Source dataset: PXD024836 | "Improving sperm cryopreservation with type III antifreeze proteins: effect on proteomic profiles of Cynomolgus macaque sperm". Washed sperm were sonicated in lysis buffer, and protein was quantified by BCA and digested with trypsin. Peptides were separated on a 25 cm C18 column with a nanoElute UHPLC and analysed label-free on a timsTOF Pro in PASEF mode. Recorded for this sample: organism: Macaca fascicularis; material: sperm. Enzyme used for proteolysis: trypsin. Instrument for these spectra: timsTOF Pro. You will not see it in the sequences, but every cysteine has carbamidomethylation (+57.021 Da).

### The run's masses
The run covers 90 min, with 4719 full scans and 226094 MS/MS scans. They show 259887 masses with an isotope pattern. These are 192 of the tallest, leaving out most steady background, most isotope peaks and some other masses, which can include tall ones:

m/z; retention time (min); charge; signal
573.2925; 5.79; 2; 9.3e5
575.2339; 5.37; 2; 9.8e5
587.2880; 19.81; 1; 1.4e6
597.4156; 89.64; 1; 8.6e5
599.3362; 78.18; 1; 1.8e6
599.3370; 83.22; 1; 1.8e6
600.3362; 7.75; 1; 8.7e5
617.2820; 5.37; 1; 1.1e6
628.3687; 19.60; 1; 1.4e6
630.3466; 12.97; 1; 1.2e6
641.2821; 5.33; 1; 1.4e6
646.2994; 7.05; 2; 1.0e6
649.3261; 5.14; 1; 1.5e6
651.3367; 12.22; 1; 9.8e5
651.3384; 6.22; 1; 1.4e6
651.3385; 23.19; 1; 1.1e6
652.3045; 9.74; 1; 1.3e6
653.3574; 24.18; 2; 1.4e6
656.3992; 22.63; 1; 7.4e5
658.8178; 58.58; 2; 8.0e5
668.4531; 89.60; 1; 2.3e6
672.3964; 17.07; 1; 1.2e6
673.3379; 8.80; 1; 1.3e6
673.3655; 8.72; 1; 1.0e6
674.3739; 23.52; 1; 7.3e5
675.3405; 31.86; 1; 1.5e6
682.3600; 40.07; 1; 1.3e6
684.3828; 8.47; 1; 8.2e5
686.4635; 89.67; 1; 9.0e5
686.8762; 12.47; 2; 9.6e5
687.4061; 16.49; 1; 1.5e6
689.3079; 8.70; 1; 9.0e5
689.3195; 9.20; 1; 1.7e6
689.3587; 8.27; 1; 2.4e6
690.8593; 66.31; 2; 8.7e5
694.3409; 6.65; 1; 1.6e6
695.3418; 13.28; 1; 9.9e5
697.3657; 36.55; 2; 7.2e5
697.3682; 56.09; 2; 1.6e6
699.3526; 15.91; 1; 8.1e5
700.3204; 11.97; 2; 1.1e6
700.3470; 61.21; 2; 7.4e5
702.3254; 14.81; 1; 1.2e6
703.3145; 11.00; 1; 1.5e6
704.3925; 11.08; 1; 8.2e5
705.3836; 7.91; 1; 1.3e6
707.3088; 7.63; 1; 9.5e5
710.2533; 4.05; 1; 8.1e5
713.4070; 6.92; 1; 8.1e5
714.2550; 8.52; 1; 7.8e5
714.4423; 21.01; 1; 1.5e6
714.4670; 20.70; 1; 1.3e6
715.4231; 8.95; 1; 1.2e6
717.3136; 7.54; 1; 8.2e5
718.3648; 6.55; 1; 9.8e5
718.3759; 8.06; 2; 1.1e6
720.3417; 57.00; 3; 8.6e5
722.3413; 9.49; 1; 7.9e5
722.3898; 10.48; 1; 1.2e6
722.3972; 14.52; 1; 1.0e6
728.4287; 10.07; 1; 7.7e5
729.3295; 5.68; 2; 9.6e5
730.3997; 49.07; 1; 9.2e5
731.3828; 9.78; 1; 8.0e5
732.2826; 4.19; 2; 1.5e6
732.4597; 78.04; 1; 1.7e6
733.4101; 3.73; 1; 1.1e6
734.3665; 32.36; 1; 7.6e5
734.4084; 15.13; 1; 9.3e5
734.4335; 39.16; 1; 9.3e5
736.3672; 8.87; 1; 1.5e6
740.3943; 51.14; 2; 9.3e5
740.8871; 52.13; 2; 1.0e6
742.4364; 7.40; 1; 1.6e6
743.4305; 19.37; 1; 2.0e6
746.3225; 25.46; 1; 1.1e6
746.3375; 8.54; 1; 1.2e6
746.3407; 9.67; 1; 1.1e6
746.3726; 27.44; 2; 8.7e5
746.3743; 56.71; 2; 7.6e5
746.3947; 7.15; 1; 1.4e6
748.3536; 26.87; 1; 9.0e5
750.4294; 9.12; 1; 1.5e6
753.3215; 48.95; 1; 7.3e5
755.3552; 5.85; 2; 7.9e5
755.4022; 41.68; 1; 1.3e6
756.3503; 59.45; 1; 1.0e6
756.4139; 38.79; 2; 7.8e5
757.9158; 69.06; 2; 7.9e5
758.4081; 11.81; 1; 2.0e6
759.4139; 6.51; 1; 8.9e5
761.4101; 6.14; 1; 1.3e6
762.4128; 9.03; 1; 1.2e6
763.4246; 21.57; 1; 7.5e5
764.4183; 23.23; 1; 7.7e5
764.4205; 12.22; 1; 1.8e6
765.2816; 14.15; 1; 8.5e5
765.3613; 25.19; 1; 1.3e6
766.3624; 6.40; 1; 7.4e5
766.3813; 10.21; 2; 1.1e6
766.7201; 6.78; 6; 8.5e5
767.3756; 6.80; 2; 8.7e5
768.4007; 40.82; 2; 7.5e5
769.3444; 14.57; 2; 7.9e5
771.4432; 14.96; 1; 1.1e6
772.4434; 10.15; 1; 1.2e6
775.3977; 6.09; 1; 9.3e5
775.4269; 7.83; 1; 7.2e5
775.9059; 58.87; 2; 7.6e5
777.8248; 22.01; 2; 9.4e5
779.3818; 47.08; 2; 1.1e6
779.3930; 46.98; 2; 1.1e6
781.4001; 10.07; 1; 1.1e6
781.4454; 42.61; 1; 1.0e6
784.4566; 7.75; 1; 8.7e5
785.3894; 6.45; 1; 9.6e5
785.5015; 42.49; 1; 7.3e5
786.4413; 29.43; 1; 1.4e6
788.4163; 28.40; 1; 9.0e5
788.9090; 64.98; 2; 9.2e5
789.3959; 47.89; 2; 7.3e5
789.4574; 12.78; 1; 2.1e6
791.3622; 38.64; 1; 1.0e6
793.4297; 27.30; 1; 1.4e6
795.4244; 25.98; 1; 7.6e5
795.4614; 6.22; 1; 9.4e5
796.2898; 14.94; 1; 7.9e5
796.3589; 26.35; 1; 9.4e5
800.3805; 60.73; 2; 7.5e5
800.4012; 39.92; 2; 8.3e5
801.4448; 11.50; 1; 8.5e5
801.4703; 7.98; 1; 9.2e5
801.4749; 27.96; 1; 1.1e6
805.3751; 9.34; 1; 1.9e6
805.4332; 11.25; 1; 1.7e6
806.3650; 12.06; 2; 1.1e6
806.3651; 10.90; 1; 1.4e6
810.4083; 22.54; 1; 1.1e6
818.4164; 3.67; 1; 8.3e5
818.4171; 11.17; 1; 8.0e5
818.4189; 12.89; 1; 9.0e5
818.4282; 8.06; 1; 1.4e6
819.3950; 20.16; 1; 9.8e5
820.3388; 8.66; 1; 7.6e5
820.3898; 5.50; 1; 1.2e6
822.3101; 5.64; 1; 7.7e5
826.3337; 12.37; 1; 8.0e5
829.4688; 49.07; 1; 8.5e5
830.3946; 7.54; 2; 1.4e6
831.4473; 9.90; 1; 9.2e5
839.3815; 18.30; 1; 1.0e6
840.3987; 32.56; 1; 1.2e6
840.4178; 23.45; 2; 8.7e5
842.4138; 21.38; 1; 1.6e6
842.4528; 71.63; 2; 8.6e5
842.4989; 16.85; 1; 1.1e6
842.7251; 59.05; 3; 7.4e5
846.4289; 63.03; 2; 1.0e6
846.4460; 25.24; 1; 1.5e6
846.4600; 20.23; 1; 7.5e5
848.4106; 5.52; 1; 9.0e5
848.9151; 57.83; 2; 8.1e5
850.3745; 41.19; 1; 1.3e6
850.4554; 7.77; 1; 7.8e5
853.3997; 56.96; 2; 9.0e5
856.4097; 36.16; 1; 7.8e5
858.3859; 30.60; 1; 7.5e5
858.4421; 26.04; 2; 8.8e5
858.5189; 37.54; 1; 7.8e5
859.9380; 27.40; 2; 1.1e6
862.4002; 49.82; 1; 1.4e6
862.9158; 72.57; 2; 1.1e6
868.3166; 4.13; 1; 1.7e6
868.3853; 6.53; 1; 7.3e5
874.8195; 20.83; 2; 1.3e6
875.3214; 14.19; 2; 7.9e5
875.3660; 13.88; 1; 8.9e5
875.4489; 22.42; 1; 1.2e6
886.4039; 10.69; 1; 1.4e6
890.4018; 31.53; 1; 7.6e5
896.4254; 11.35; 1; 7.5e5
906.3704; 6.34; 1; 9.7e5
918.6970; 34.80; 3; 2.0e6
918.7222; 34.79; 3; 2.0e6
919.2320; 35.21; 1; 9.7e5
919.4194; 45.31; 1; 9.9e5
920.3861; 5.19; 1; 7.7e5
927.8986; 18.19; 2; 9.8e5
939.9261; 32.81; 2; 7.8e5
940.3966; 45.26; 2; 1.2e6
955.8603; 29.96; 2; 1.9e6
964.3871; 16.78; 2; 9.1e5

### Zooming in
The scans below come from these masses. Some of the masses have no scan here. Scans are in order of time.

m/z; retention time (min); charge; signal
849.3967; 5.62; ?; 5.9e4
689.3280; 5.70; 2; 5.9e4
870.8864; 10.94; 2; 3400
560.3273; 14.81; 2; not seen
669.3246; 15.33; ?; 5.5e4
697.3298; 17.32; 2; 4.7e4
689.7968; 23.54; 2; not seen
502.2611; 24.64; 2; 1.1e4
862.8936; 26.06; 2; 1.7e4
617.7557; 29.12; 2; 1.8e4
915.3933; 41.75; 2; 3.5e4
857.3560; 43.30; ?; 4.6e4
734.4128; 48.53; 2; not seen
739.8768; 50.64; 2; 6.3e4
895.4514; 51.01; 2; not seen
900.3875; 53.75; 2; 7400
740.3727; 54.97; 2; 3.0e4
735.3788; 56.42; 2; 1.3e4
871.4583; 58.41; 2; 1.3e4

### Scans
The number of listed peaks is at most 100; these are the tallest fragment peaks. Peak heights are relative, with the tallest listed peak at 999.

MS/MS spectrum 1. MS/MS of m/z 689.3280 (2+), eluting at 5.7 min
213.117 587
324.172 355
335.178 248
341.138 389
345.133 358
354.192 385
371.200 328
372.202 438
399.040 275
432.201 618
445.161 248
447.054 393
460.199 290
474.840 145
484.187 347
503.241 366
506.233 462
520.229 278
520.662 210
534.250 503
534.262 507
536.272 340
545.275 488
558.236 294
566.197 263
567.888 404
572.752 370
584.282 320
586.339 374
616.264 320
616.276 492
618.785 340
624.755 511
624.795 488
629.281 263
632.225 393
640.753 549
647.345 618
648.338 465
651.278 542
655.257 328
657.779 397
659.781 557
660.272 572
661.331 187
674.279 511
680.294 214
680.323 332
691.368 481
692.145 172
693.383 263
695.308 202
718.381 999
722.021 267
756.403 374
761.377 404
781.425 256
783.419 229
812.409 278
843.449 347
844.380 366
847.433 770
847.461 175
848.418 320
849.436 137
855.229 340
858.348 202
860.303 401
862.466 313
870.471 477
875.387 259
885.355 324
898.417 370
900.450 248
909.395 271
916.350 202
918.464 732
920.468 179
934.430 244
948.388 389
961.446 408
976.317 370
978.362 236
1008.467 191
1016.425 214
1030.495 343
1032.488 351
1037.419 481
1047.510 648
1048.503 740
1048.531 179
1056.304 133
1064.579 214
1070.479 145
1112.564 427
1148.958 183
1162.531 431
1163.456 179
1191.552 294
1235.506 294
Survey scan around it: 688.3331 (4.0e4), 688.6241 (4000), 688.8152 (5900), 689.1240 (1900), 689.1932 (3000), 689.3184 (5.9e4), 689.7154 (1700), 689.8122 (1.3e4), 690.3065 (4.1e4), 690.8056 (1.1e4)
Fragment ions: 371.20 is y_3 | 534.26 is y_4 | 647.35 is y_5 | 718.38 is y_6 | 847.43 is y_7 | 918.46 is y_8 | 1047.51 is y_9 | 1162.53 is y_10 | 460.20 is b_4 | 660.27 is b_6 | 572.75 is b_10++ | 616.28 is b_11++ | 900.45 is y_8-H2O | 432.20 is a_4 | 680.32 is parent-H2O++
Peptide matches:
  SKDEAEALYHSK (secure)

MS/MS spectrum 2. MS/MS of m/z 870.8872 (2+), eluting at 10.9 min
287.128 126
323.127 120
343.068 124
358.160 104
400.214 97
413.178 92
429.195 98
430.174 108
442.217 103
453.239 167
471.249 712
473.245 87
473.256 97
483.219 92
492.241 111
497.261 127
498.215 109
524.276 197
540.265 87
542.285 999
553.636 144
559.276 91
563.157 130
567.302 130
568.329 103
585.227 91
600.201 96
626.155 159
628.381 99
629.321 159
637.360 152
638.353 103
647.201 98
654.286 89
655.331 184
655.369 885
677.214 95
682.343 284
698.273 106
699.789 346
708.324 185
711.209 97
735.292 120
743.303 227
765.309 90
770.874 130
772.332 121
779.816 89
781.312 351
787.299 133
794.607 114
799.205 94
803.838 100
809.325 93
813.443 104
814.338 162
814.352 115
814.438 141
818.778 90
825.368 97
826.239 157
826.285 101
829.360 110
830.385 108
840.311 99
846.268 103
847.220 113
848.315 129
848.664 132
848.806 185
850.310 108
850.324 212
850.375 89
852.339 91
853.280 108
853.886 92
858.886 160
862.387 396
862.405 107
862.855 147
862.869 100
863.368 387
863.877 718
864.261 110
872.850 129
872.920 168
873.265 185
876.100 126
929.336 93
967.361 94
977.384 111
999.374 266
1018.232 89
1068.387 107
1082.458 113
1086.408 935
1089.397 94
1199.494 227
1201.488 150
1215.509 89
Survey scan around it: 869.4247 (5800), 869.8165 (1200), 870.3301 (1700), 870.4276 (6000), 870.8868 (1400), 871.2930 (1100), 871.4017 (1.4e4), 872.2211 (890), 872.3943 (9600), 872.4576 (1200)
Fragment ions: 492.24 is y_5 | 781.31 is y_7 | 999.37 is y_9 | 1086.41 is y_10 | 1199.49 is y_11 | 699.79 is y_13++ | 743.30 is y_14++ | 814.35 is y_16++ | 471.25 is b_5 | 542.29 is b_6 | 655.37 is b_7 | 813.44 is b_9 | 1068.39 is y_10-H2O | 453.24 is b_5-H2O | 524.28 is b_6-H2O | 637.36 is b_7-H2O | 638.35 is b_7-NH3 | 862.39 is parent-NH3++ | 400.21 is internal-SQAI
Peptide matches:
  IAASQAISAM(ox)CENSGSK (secure)

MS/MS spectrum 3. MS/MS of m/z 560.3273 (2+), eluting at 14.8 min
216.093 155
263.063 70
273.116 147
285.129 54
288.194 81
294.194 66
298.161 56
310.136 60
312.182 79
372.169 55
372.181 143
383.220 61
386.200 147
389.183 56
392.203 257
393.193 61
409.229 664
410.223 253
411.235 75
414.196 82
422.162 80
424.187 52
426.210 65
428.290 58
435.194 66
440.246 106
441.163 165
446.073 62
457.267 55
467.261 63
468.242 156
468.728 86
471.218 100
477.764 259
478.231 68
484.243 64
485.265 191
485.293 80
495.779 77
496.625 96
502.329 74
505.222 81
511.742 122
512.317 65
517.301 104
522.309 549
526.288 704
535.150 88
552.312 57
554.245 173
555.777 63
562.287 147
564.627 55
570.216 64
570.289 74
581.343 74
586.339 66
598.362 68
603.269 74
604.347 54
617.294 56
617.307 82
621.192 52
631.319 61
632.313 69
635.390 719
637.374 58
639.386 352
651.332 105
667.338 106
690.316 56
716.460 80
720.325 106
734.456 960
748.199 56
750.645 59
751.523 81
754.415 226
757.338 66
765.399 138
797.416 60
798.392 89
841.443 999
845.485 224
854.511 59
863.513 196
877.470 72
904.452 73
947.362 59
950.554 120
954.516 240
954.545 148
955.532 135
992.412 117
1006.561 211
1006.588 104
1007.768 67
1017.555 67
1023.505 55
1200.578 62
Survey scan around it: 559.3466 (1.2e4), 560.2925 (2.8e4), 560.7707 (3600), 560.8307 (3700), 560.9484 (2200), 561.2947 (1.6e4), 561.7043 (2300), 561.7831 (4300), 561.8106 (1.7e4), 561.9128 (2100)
Fragment ions: 312.18 is y_2 | 409.23 is y_3 | 522.31 is y_4 | 635.39 is y_5 | 734.46 is y_6 | 1006.59 is y_9 | 386.20 is b_4 | 485.27 is b_5 | 598.36 is b_6 | 392.20 is y_3-NH3 | 845.49 is y_7-NH3 | 467.26 is b_5-H2O | 468.24 is b_5-NH3 | 273.12 is internal-GSQ
Peptide matches:
  IGSQVIIPHR (secure)

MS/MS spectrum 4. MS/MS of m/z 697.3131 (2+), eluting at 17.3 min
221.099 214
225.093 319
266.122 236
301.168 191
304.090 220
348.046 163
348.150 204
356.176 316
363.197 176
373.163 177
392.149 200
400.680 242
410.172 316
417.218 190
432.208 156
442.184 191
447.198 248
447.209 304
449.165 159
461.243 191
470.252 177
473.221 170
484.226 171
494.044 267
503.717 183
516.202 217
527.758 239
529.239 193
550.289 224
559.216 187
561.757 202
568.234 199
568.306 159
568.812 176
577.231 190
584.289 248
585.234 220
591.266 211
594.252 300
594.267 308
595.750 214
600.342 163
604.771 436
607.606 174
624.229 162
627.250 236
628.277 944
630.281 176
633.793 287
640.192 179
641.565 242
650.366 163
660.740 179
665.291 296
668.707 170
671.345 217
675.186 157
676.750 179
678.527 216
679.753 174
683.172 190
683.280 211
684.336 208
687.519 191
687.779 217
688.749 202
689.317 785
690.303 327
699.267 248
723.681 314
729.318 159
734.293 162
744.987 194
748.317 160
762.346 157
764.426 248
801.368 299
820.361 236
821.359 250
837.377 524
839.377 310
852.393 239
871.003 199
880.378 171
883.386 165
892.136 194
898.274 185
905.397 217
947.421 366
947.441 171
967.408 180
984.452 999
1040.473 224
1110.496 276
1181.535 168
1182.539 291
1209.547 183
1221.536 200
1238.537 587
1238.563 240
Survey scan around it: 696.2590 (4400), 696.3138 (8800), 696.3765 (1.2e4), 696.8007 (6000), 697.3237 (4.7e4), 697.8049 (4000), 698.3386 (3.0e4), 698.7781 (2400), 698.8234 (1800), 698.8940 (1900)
Fragment ions: 447.20 is y_3 | 594.27 is y_4 | 665.29 is y_5 | 837.38 is y_7 | 984.45 is y_8 | 604.77 is y_10++ | 410.17 is b_4 | 628.28 is b_6 | 729.32 is b_7 | 400.68 is b_8++ | 947.44 is b_9 | 1110.50 is b_10 | 1238.56 is b_11 | 266.12 is y_2-H2O | 577.23 is y_4-NH3 | 820.36 is y_7-NH3 | 967.41 is y_8-NH3 | 484.23 is y_8-NH3++ | 1221.54 is b_11-NH3 | 821.36 is y_7-NH3 13C
Peptide matches:
  ANSHFATAFYQH (secure)

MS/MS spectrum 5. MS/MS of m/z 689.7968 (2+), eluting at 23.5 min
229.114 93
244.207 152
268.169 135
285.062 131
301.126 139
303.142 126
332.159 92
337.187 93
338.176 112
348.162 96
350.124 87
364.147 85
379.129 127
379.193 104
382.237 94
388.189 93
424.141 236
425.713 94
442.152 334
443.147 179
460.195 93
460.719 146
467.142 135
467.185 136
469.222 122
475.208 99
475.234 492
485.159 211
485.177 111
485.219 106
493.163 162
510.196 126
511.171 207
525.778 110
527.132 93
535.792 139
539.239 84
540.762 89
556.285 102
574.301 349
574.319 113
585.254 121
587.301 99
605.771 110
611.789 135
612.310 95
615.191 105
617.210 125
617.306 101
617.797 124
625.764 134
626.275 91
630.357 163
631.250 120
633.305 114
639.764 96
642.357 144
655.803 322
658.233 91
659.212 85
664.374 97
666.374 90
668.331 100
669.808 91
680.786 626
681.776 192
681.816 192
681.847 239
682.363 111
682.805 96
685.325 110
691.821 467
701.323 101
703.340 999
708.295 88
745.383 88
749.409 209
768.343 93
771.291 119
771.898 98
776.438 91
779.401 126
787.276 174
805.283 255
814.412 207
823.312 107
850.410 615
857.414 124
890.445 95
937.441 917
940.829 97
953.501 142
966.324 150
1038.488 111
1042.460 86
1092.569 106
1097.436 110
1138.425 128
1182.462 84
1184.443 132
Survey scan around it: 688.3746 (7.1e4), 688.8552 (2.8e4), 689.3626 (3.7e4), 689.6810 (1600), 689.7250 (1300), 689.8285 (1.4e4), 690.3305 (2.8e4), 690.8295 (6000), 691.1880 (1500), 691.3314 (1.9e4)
Fragment ions: 338.18 is y_2 | 475.23 is y_3 | 574.30 is y_4 | 703.34 is y_5 | 850.41 is y_6 | 425.71 is y_6++ | 937.44 is y_7 | 469.22 is y_7++ | 1038.49 is y_8 | 442.15 is b_4 | 805.28 is b_7 | 685.33 is y_5-H2O | 460.72 is y_7-NH3++ | 625.76 is y_10-NH3++ | 424.14 is b_4-H2O | 511.17 is b_5-H2O | 658.23 is b_6-H2O | 659.21 is b_6-NH3 | 787.28 is b_7-H2O | 680.79 is parent-H2O++ | 364.15 is internal-SFE
Peptide matches:
  (pyro)-QNDTSFEVHYR (secure)

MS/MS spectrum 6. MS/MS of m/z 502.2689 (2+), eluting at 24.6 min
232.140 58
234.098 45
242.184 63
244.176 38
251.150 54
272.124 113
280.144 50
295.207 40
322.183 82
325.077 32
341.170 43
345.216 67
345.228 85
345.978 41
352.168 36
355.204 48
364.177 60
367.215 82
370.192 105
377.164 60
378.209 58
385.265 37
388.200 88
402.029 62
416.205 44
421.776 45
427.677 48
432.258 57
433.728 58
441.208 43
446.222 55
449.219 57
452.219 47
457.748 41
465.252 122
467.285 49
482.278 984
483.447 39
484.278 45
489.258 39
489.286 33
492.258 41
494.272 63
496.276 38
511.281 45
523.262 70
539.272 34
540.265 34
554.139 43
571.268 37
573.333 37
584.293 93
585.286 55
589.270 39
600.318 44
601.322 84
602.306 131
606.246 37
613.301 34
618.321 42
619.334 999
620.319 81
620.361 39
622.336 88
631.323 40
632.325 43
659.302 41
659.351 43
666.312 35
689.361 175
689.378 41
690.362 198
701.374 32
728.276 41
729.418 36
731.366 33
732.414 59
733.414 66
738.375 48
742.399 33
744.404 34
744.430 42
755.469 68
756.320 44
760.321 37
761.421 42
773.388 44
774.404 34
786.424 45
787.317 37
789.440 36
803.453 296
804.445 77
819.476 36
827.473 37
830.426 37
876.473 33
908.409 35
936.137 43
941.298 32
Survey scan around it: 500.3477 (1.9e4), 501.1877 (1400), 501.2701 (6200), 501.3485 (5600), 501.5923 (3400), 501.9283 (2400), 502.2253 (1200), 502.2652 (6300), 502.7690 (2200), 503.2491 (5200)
Fragment ions: 232.14 is y_2 | 345.23 is y_3 | 482.28 is y_4 | 619.33 is y_5 | 732.41 is y_6 | 803.45 is y_7 | 272.12 is b_3 | 465.25 is y_4-NH3 | 602.31 is y_5-NH3 | 786.42 is y_7-NH3 | 457.75 is y_8-H2O++ | 322.18 is internal-ALH
Peptide matches:
  AEALHHLGR (secure)

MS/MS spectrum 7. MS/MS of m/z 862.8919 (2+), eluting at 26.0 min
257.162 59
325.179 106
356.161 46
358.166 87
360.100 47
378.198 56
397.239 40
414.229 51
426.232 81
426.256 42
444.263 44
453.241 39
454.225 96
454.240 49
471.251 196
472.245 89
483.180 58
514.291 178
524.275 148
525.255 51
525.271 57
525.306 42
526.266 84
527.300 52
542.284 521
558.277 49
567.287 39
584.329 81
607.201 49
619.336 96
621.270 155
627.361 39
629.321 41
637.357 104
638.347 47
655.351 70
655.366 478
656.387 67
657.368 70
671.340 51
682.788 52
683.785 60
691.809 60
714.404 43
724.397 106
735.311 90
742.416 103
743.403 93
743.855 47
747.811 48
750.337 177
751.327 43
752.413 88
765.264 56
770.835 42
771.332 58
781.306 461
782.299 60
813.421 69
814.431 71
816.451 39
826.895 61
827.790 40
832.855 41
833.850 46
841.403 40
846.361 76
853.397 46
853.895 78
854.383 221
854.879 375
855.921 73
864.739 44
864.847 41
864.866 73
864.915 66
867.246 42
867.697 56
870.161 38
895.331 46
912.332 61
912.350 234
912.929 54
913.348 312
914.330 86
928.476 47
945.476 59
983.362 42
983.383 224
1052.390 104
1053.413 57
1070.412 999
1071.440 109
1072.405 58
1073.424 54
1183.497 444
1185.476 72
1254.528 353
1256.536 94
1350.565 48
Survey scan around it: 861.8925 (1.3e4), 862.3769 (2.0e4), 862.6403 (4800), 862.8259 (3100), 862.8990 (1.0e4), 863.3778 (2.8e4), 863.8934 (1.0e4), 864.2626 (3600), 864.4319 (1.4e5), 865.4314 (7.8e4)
Against scan 2, the neutral mass is about 15.99 Da lighter. Recurring here: that scan's b_5, b_6, b_7 and y_7. Moved by the same mass, divided by the ion's charge: scan 2's y_9 to 983.38, y_10 to 1070.41, y_11 to 1183.50, y_13++ to 691.81, y_14++ to 735.31.
Fragment ions: 378.20 is y_4 | 621.27 is y_6 | 781.31 is y_7 | 912.35 is y_8 | 983.38 is y_9 | 1070.41 is y_10 | 1183.50 is y_11 | 1254.53 is y_12 | 691.81 is y_13++ | 735.31 is y_14++ | 770.84 is y_15++ | 471.25 is b_5 | 542.28 is b_6 | 655.37 is b_7 | 742.42 is b_8 | 895.33 is y_8-NH3 | 483.18 is y_9-H2O++ | 1052.39 is y_10-H2O | 682.79 is y_13-H2O++ | 325.18 is b_4-H2O | 453.24 is b_5-H2O | 454.23 is b_5-NH3 | 524.28 is b_6-H2O | 525.27 is b_6-NH3 | 637.36 is b_7-H2O | 638.35 is b_7-NH3 | 724.40 is b_8-H2O | 514.29 is a_6 | 714.40 is a_8 | 853.90 is parent-H2O++ | 854.38 is parent-NH3++ | 358.17 is internal-AASQ | 771.33 is y_15++ 13C | 854.88 is parent-NH3++ 13C
Peptide matches:
  IAASQAISAMCENSGSK (secure)

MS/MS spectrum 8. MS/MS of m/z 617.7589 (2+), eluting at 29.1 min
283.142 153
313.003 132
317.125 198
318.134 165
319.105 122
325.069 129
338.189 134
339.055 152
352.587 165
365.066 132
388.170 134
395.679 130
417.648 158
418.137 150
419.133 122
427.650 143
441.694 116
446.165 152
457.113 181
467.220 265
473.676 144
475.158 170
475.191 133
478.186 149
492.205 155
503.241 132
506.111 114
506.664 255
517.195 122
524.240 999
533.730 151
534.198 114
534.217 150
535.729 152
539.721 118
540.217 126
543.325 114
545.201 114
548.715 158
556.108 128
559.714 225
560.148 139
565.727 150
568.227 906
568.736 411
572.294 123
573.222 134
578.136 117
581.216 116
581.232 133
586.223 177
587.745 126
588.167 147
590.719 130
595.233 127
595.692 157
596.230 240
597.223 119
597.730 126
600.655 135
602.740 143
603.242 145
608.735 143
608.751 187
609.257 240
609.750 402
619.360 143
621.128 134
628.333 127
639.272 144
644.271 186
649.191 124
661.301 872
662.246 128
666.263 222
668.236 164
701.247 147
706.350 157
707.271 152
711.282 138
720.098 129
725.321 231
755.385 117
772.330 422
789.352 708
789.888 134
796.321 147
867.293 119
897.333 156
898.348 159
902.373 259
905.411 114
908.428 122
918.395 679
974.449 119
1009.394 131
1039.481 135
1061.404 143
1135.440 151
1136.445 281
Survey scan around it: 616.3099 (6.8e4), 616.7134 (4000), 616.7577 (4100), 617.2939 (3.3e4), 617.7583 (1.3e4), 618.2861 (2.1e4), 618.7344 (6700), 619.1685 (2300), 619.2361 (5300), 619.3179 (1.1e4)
Fragment ions: 467.22 is y_3 | 524.24 is y_4 | 661.30 is y_5 | 789.35 is y_6 | 918.40 is y_7 | 539.72 is y_8++ | 1135.44 is y_9 | 568.23 is y_9++ | 317.13 is b_3 | 446.17 is b_4 | 711.28 is b_6 | 897.33 is b_8 | 644.27 is y_5-NH3 | 772.33 is y_6-NH3 | 1061.40 is y_8-NH3 | 559.71 is y_9-NH3++ | 608.75 is parent-H2O++ | 418.14 is internal-CEQ | 475.16 is internal-GCEQ | 540.22 is y_8++ 13C | 609.26 is parent-H2O++ 13C
Peptide matches:
  VGCEQHGEYR (secure)

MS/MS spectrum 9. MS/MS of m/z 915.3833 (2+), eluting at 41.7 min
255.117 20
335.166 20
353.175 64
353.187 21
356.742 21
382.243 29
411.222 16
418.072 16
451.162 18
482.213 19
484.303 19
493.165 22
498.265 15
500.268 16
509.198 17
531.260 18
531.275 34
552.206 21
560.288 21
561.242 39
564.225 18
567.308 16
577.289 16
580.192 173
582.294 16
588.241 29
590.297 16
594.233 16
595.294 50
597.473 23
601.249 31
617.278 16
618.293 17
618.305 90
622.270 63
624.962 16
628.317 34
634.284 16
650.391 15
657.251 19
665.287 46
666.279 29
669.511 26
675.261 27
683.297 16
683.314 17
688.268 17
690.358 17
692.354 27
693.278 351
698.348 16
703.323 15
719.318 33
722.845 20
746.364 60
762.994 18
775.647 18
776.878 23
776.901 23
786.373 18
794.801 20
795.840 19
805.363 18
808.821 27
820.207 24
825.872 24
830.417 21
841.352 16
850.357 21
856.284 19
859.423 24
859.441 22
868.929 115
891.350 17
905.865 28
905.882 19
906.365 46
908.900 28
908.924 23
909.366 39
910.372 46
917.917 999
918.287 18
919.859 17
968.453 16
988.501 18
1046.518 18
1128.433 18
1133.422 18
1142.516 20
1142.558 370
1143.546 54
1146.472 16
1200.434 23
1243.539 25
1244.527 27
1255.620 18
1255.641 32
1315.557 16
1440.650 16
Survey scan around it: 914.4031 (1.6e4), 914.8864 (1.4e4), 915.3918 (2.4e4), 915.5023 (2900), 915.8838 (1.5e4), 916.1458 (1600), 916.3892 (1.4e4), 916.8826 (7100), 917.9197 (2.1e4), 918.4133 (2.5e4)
Fragment ions: 683.30 is y_5 | 1146.47 is y_9 | 1243.54 is y_10 | 622.27 is y_10++ | 1244.53 is b_11 | 666.28 is b_6-H2O
Peptide matches:
  (pyro)-QEFQAPVCGFPCNHR (probable)

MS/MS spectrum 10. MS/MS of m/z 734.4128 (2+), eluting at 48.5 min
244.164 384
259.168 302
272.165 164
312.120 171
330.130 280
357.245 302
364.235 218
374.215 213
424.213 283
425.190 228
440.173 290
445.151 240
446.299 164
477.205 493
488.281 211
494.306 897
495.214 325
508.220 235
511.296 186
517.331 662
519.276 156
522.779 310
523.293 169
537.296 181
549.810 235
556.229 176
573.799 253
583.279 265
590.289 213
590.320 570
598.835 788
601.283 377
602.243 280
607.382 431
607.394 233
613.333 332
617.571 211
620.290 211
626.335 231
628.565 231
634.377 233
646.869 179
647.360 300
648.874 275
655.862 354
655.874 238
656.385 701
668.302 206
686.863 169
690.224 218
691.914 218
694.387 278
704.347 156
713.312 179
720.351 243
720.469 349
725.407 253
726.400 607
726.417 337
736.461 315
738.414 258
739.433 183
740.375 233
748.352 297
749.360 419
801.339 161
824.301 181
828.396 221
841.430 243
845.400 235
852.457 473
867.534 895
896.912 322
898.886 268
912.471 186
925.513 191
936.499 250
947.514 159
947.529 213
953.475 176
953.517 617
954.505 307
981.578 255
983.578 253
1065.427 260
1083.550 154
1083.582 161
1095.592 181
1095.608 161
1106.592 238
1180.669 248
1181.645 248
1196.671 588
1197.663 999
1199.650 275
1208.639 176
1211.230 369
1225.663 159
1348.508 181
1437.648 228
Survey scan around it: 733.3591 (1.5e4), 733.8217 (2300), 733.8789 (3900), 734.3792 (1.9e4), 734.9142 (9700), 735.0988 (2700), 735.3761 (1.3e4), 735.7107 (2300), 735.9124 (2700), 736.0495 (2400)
Fragment ions: 244.16 is y_2 | 357.25 is y_3 | 494.31 is y_4 | 607.39 is y_5 | 720.47 is y_6 | 867.53 is y_7 | 981.58 is y_8 | 1095.61 is y_9 | 1196.67 is y_10 | 598.84 is y_10++ | 601.28 is b_6 | 748.35 is b_7 | 590.32 is y_10-NH3++ | 646.87 is y_11-NH3++ | 583.28 is b_6-H2O | 725.41 is parent-H2O++ | 477.21 is internal-TNNF | 488.28 is internal-NFLL | 511.30 is internal-FLLH
Peptide matches:
  SAITNNFLLHLPK (secure)

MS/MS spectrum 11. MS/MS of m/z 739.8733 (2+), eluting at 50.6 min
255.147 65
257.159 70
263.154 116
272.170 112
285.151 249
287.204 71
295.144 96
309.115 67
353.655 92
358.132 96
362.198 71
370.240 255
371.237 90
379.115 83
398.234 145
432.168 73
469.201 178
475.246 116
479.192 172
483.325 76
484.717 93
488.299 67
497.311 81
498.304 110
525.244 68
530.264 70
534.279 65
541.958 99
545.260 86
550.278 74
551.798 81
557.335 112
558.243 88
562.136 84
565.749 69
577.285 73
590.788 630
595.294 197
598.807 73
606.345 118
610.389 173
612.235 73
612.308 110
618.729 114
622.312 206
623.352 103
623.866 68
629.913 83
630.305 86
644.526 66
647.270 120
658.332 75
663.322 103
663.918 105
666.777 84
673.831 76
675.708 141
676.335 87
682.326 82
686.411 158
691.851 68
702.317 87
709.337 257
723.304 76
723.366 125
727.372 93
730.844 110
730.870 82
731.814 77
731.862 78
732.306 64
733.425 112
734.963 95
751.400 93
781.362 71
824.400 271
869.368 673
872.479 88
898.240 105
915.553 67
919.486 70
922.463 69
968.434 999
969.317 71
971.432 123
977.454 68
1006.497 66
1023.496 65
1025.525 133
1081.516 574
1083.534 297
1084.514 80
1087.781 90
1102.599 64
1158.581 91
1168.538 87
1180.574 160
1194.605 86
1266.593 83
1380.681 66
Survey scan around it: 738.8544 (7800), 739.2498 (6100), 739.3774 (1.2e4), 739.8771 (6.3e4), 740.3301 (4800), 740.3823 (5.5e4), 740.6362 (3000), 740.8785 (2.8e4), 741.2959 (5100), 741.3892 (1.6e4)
Fragment ions: 595.29 is y_4 | 709.34 is y_5 | 869.37 is y_6 | 968.43 is y_7 | 484.72 is y_7++ | 1081.52 is y_8 | 1194.61 is y_9 | 285.15 is b_3 | 398.23 is b_4 | 610.39 is b_6 | 577.29 is y_4-H2O | 257.16 is a_3 | 370.24 is a_4 | 730.87 is parent-H2O++
Peptide matches:
  VGQLLVCNCIFR (secure)

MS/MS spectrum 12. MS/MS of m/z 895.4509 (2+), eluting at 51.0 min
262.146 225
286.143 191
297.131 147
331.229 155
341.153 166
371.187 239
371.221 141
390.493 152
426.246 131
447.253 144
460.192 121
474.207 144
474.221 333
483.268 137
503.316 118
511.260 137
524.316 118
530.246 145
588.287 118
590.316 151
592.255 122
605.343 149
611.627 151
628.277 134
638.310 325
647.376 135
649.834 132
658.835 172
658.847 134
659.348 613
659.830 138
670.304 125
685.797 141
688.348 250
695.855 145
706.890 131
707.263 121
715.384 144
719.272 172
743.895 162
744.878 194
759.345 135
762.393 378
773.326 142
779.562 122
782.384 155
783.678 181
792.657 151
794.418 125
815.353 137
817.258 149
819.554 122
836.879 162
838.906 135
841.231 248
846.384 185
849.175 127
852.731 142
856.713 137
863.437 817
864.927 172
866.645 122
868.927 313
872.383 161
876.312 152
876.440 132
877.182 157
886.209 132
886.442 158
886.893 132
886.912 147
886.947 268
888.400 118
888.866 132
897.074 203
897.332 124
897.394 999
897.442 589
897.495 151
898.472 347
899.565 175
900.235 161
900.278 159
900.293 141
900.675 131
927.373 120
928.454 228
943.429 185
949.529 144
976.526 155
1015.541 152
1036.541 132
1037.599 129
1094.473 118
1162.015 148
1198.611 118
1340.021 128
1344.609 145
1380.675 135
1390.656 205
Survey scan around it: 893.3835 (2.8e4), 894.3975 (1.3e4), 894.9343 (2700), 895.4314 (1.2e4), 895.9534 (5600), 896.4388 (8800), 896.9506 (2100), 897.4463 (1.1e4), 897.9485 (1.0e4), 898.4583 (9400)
Fragment ions: 331.23 is y_3 | 503.32 is y_5 | 647.38 is y_7 | 762.39 is y_8 | 863.44 is y_9 | 976.53 is y_10 | 658.85 is y_13++ | 743.90 is y_15++ | 474.22 is b_5 | 1015.54 is y_11-H2O | 649.83 is y_13-H2O++ | 886.44 is parent-H2O++ | 886.95 is parent-NH3++
Peptide matches:
  ESSLGPWGITN(deam)GSATAIK (favoured)

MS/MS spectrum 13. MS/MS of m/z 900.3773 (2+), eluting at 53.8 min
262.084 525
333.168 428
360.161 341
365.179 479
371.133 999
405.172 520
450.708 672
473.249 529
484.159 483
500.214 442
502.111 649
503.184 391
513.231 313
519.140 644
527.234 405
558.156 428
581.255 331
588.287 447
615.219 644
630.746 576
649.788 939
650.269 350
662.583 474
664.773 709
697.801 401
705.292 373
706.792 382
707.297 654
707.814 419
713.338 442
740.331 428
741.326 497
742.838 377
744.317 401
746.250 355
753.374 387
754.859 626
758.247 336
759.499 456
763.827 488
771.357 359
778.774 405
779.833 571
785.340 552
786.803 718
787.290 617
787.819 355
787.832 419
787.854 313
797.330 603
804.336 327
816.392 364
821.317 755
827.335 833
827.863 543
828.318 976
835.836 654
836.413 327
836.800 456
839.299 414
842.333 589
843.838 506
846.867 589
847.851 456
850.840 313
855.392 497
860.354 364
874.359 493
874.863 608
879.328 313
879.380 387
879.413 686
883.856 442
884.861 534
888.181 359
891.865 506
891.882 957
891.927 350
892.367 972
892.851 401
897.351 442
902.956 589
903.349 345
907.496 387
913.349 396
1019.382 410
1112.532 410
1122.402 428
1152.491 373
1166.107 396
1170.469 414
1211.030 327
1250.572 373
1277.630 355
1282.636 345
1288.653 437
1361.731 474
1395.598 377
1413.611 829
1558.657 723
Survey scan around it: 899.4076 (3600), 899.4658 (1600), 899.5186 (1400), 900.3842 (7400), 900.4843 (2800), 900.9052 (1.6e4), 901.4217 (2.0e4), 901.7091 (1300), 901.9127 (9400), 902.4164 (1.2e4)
Fragment ions: no ion series assigned
Peptide matches: no peptide assigned

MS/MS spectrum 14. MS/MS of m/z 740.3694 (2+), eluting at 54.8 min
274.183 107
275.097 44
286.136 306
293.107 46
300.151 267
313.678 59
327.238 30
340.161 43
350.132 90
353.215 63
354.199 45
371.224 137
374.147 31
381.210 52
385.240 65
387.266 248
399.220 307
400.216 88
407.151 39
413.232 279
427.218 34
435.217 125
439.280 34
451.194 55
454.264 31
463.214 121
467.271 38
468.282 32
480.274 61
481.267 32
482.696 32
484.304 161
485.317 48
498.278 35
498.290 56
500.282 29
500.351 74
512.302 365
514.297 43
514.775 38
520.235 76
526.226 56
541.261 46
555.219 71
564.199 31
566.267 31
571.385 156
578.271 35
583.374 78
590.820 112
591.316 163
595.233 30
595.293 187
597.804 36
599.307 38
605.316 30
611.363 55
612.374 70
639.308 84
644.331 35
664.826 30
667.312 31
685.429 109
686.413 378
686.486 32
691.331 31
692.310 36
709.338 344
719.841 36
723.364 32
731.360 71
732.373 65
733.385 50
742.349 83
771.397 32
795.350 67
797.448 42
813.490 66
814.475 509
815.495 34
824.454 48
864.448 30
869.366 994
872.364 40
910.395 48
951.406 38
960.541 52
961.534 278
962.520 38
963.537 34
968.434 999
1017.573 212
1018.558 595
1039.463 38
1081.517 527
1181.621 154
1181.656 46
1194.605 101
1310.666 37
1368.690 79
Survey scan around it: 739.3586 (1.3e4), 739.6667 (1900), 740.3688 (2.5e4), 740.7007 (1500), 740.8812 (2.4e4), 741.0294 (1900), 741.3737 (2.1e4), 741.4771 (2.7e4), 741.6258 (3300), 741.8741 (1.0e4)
Compared with scan 11, this peptide measures about 0.99 Da heavier. The peaks in common include scan 11's y_4, y_5, y_6, y_7, y_8 and y_9. Moved by the same mass: that scan's b_3 to 286.14, b_4 to 399.22.
Fragment ions: 595.29 is y_4 | 709.34 is y_5 | 869.37 is y_6 | 968.43 is y_7 | 1081.52 is y_8 | 541.26 is y_8++ | 1194.61 is y_9 | 597.80 is y_9++ | 286.14 is b_3 | 399.22 is b_4 | 512.30 is b_5 | 611.36 is b_6 | 771.40 is b_7 | 578.27 is y_4-NH3 | 692.31 is y_5-NH3 | 951.41 is y_7-NH3 | 381.21 is b_4-H2O | 371.22 is a_4 | 484.30 is a_5 | 583.37 is a_6 | 731.36 is parent-H2O++ | 300.15 is internal-GQ(deam)L | 374.15 is internal-VCN | 413.23 is internal-GQ(deam)LL
Peptide matches:
  VGQ(deam)LLVCNCIFR (probable)

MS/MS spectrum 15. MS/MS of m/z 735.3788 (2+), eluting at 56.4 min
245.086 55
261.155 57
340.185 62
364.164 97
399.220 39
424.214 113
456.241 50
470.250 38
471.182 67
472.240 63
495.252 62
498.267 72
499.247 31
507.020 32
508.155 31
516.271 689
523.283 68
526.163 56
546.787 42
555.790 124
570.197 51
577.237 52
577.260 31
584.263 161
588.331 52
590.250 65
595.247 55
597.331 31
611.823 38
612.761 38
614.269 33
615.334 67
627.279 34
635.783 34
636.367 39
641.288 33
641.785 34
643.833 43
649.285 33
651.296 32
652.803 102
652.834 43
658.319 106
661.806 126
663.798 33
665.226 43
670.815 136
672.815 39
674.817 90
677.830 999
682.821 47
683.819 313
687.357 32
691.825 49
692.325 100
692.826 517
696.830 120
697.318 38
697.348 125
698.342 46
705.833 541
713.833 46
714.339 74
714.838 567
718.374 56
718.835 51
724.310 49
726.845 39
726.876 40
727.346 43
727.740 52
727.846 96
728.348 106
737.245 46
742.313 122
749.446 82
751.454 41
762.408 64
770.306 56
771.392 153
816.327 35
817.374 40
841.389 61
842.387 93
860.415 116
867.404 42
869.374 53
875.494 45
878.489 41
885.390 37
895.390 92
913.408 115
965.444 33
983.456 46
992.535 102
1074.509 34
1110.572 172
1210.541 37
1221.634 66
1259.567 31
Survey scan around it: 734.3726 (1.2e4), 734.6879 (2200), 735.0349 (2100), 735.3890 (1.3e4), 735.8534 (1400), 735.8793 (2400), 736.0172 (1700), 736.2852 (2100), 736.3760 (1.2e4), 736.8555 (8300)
Fragment ions: 261.16 is y_2 | 424.21 is y_3 | 523.28 is y_4 | 636.37 is y_5 | 749.45 is y_6 | 878.49 is y_7 | 992.54 is y_8 | 1221.63 is y_10 | 652.83 is y_11-H2O++ | 817.37 is b_7-NH3 | 726.88 is parent-NH3++
Peptide matches:
  FTTQNELLVYNK (probable)

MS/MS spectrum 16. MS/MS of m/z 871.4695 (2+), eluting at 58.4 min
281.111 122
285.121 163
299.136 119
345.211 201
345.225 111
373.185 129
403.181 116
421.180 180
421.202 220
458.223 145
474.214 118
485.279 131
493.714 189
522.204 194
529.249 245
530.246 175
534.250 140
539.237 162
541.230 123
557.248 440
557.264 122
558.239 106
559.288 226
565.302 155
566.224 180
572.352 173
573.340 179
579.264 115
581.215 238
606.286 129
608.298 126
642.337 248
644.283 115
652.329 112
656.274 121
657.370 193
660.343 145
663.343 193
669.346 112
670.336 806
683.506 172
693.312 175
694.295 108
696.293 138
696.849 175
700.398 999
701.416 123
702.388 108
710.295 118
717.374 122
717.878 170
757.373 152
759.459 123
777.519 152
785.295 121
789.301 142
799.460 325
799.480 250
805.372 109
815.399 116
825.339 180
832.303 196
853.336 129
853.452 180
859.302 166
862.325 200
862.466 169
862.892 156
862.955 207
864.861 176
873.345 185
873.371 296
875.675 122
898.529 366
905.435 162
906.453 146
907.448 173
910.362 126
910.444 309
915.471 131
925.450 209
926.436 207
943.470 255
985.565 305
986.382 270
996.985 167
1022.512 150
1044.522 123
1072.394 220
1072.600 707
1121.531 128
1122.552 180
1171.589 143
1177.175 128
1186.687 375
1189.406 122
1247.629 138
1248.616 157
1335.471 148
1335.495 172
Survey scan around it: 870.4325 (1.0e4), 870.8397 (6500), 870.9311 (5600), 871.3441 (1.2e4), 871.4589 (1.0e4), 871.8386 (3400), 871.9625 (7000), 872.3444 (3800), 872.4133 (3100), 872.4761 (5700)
Fragment ions: 345.23 is y_3 | 572.35 is y_5 | 700.40 is y_6 | 799.48 is y_7 | 985.57 is y_9 | 1072.60 is y_10 | 657.37 is y_12++ | 557.26 is b_5 | 670.34 is b_6 | 757.37 is b_7 | 943.47 is b_9 | 539.24 is b_5-H2O | 652.33 is b_6-H2O | 925.45 is b_9-H2O | 926.44 is b_9-NH3 | 915.47 is a_9 | 862.47 is parent-H2O++ | 862.96 is parent-NH3++ | 458.22 is internal-EQLS
Peptide matches:
  LADEQLSSVVQNLAVR (secure)
Probably co-isolated: ATSFFDSCMLDMCR [z=2] - 581.22 is y_4 | 694.30 is y_5 | 825.34 is y_6 | 1072.39 is y_8

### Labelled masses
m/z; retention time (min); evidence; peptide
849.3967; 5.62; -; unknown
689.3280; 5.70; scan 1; SKDEAEALYHSK
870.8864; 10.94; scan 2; IAASQAISAM(ox)CENSGSK
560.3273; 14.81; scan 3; IGSQVIIPHR
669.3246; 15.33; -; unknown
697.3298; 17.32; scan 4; ANSHFATAFYQH
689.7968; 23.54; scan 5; (pyro)-QNDTSFEVHYR
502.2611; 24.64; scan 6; AEALHHLGR
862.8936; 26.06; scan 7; IAASQAISAMCENSGSK
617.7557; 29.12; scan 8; VGCEQHGEYR
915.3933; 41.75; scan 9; (pyro)-QEFQAPVCGFPCNHR
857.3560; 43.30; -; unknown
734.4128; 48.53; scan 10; SAITNNFLLHLPK
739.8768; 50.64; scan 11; VGQLLVCNCIFR
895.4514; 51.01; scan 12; ESSLGPWGITN(deam)GSATAIK (uncertain)
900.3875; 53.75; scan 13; unknown
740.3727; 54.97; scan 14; VGQ(deam)LLVCNCIFR
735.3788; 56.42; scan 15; FTTQNELLVYNK
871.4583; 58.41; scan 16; LADEQLSSVVQNLAVR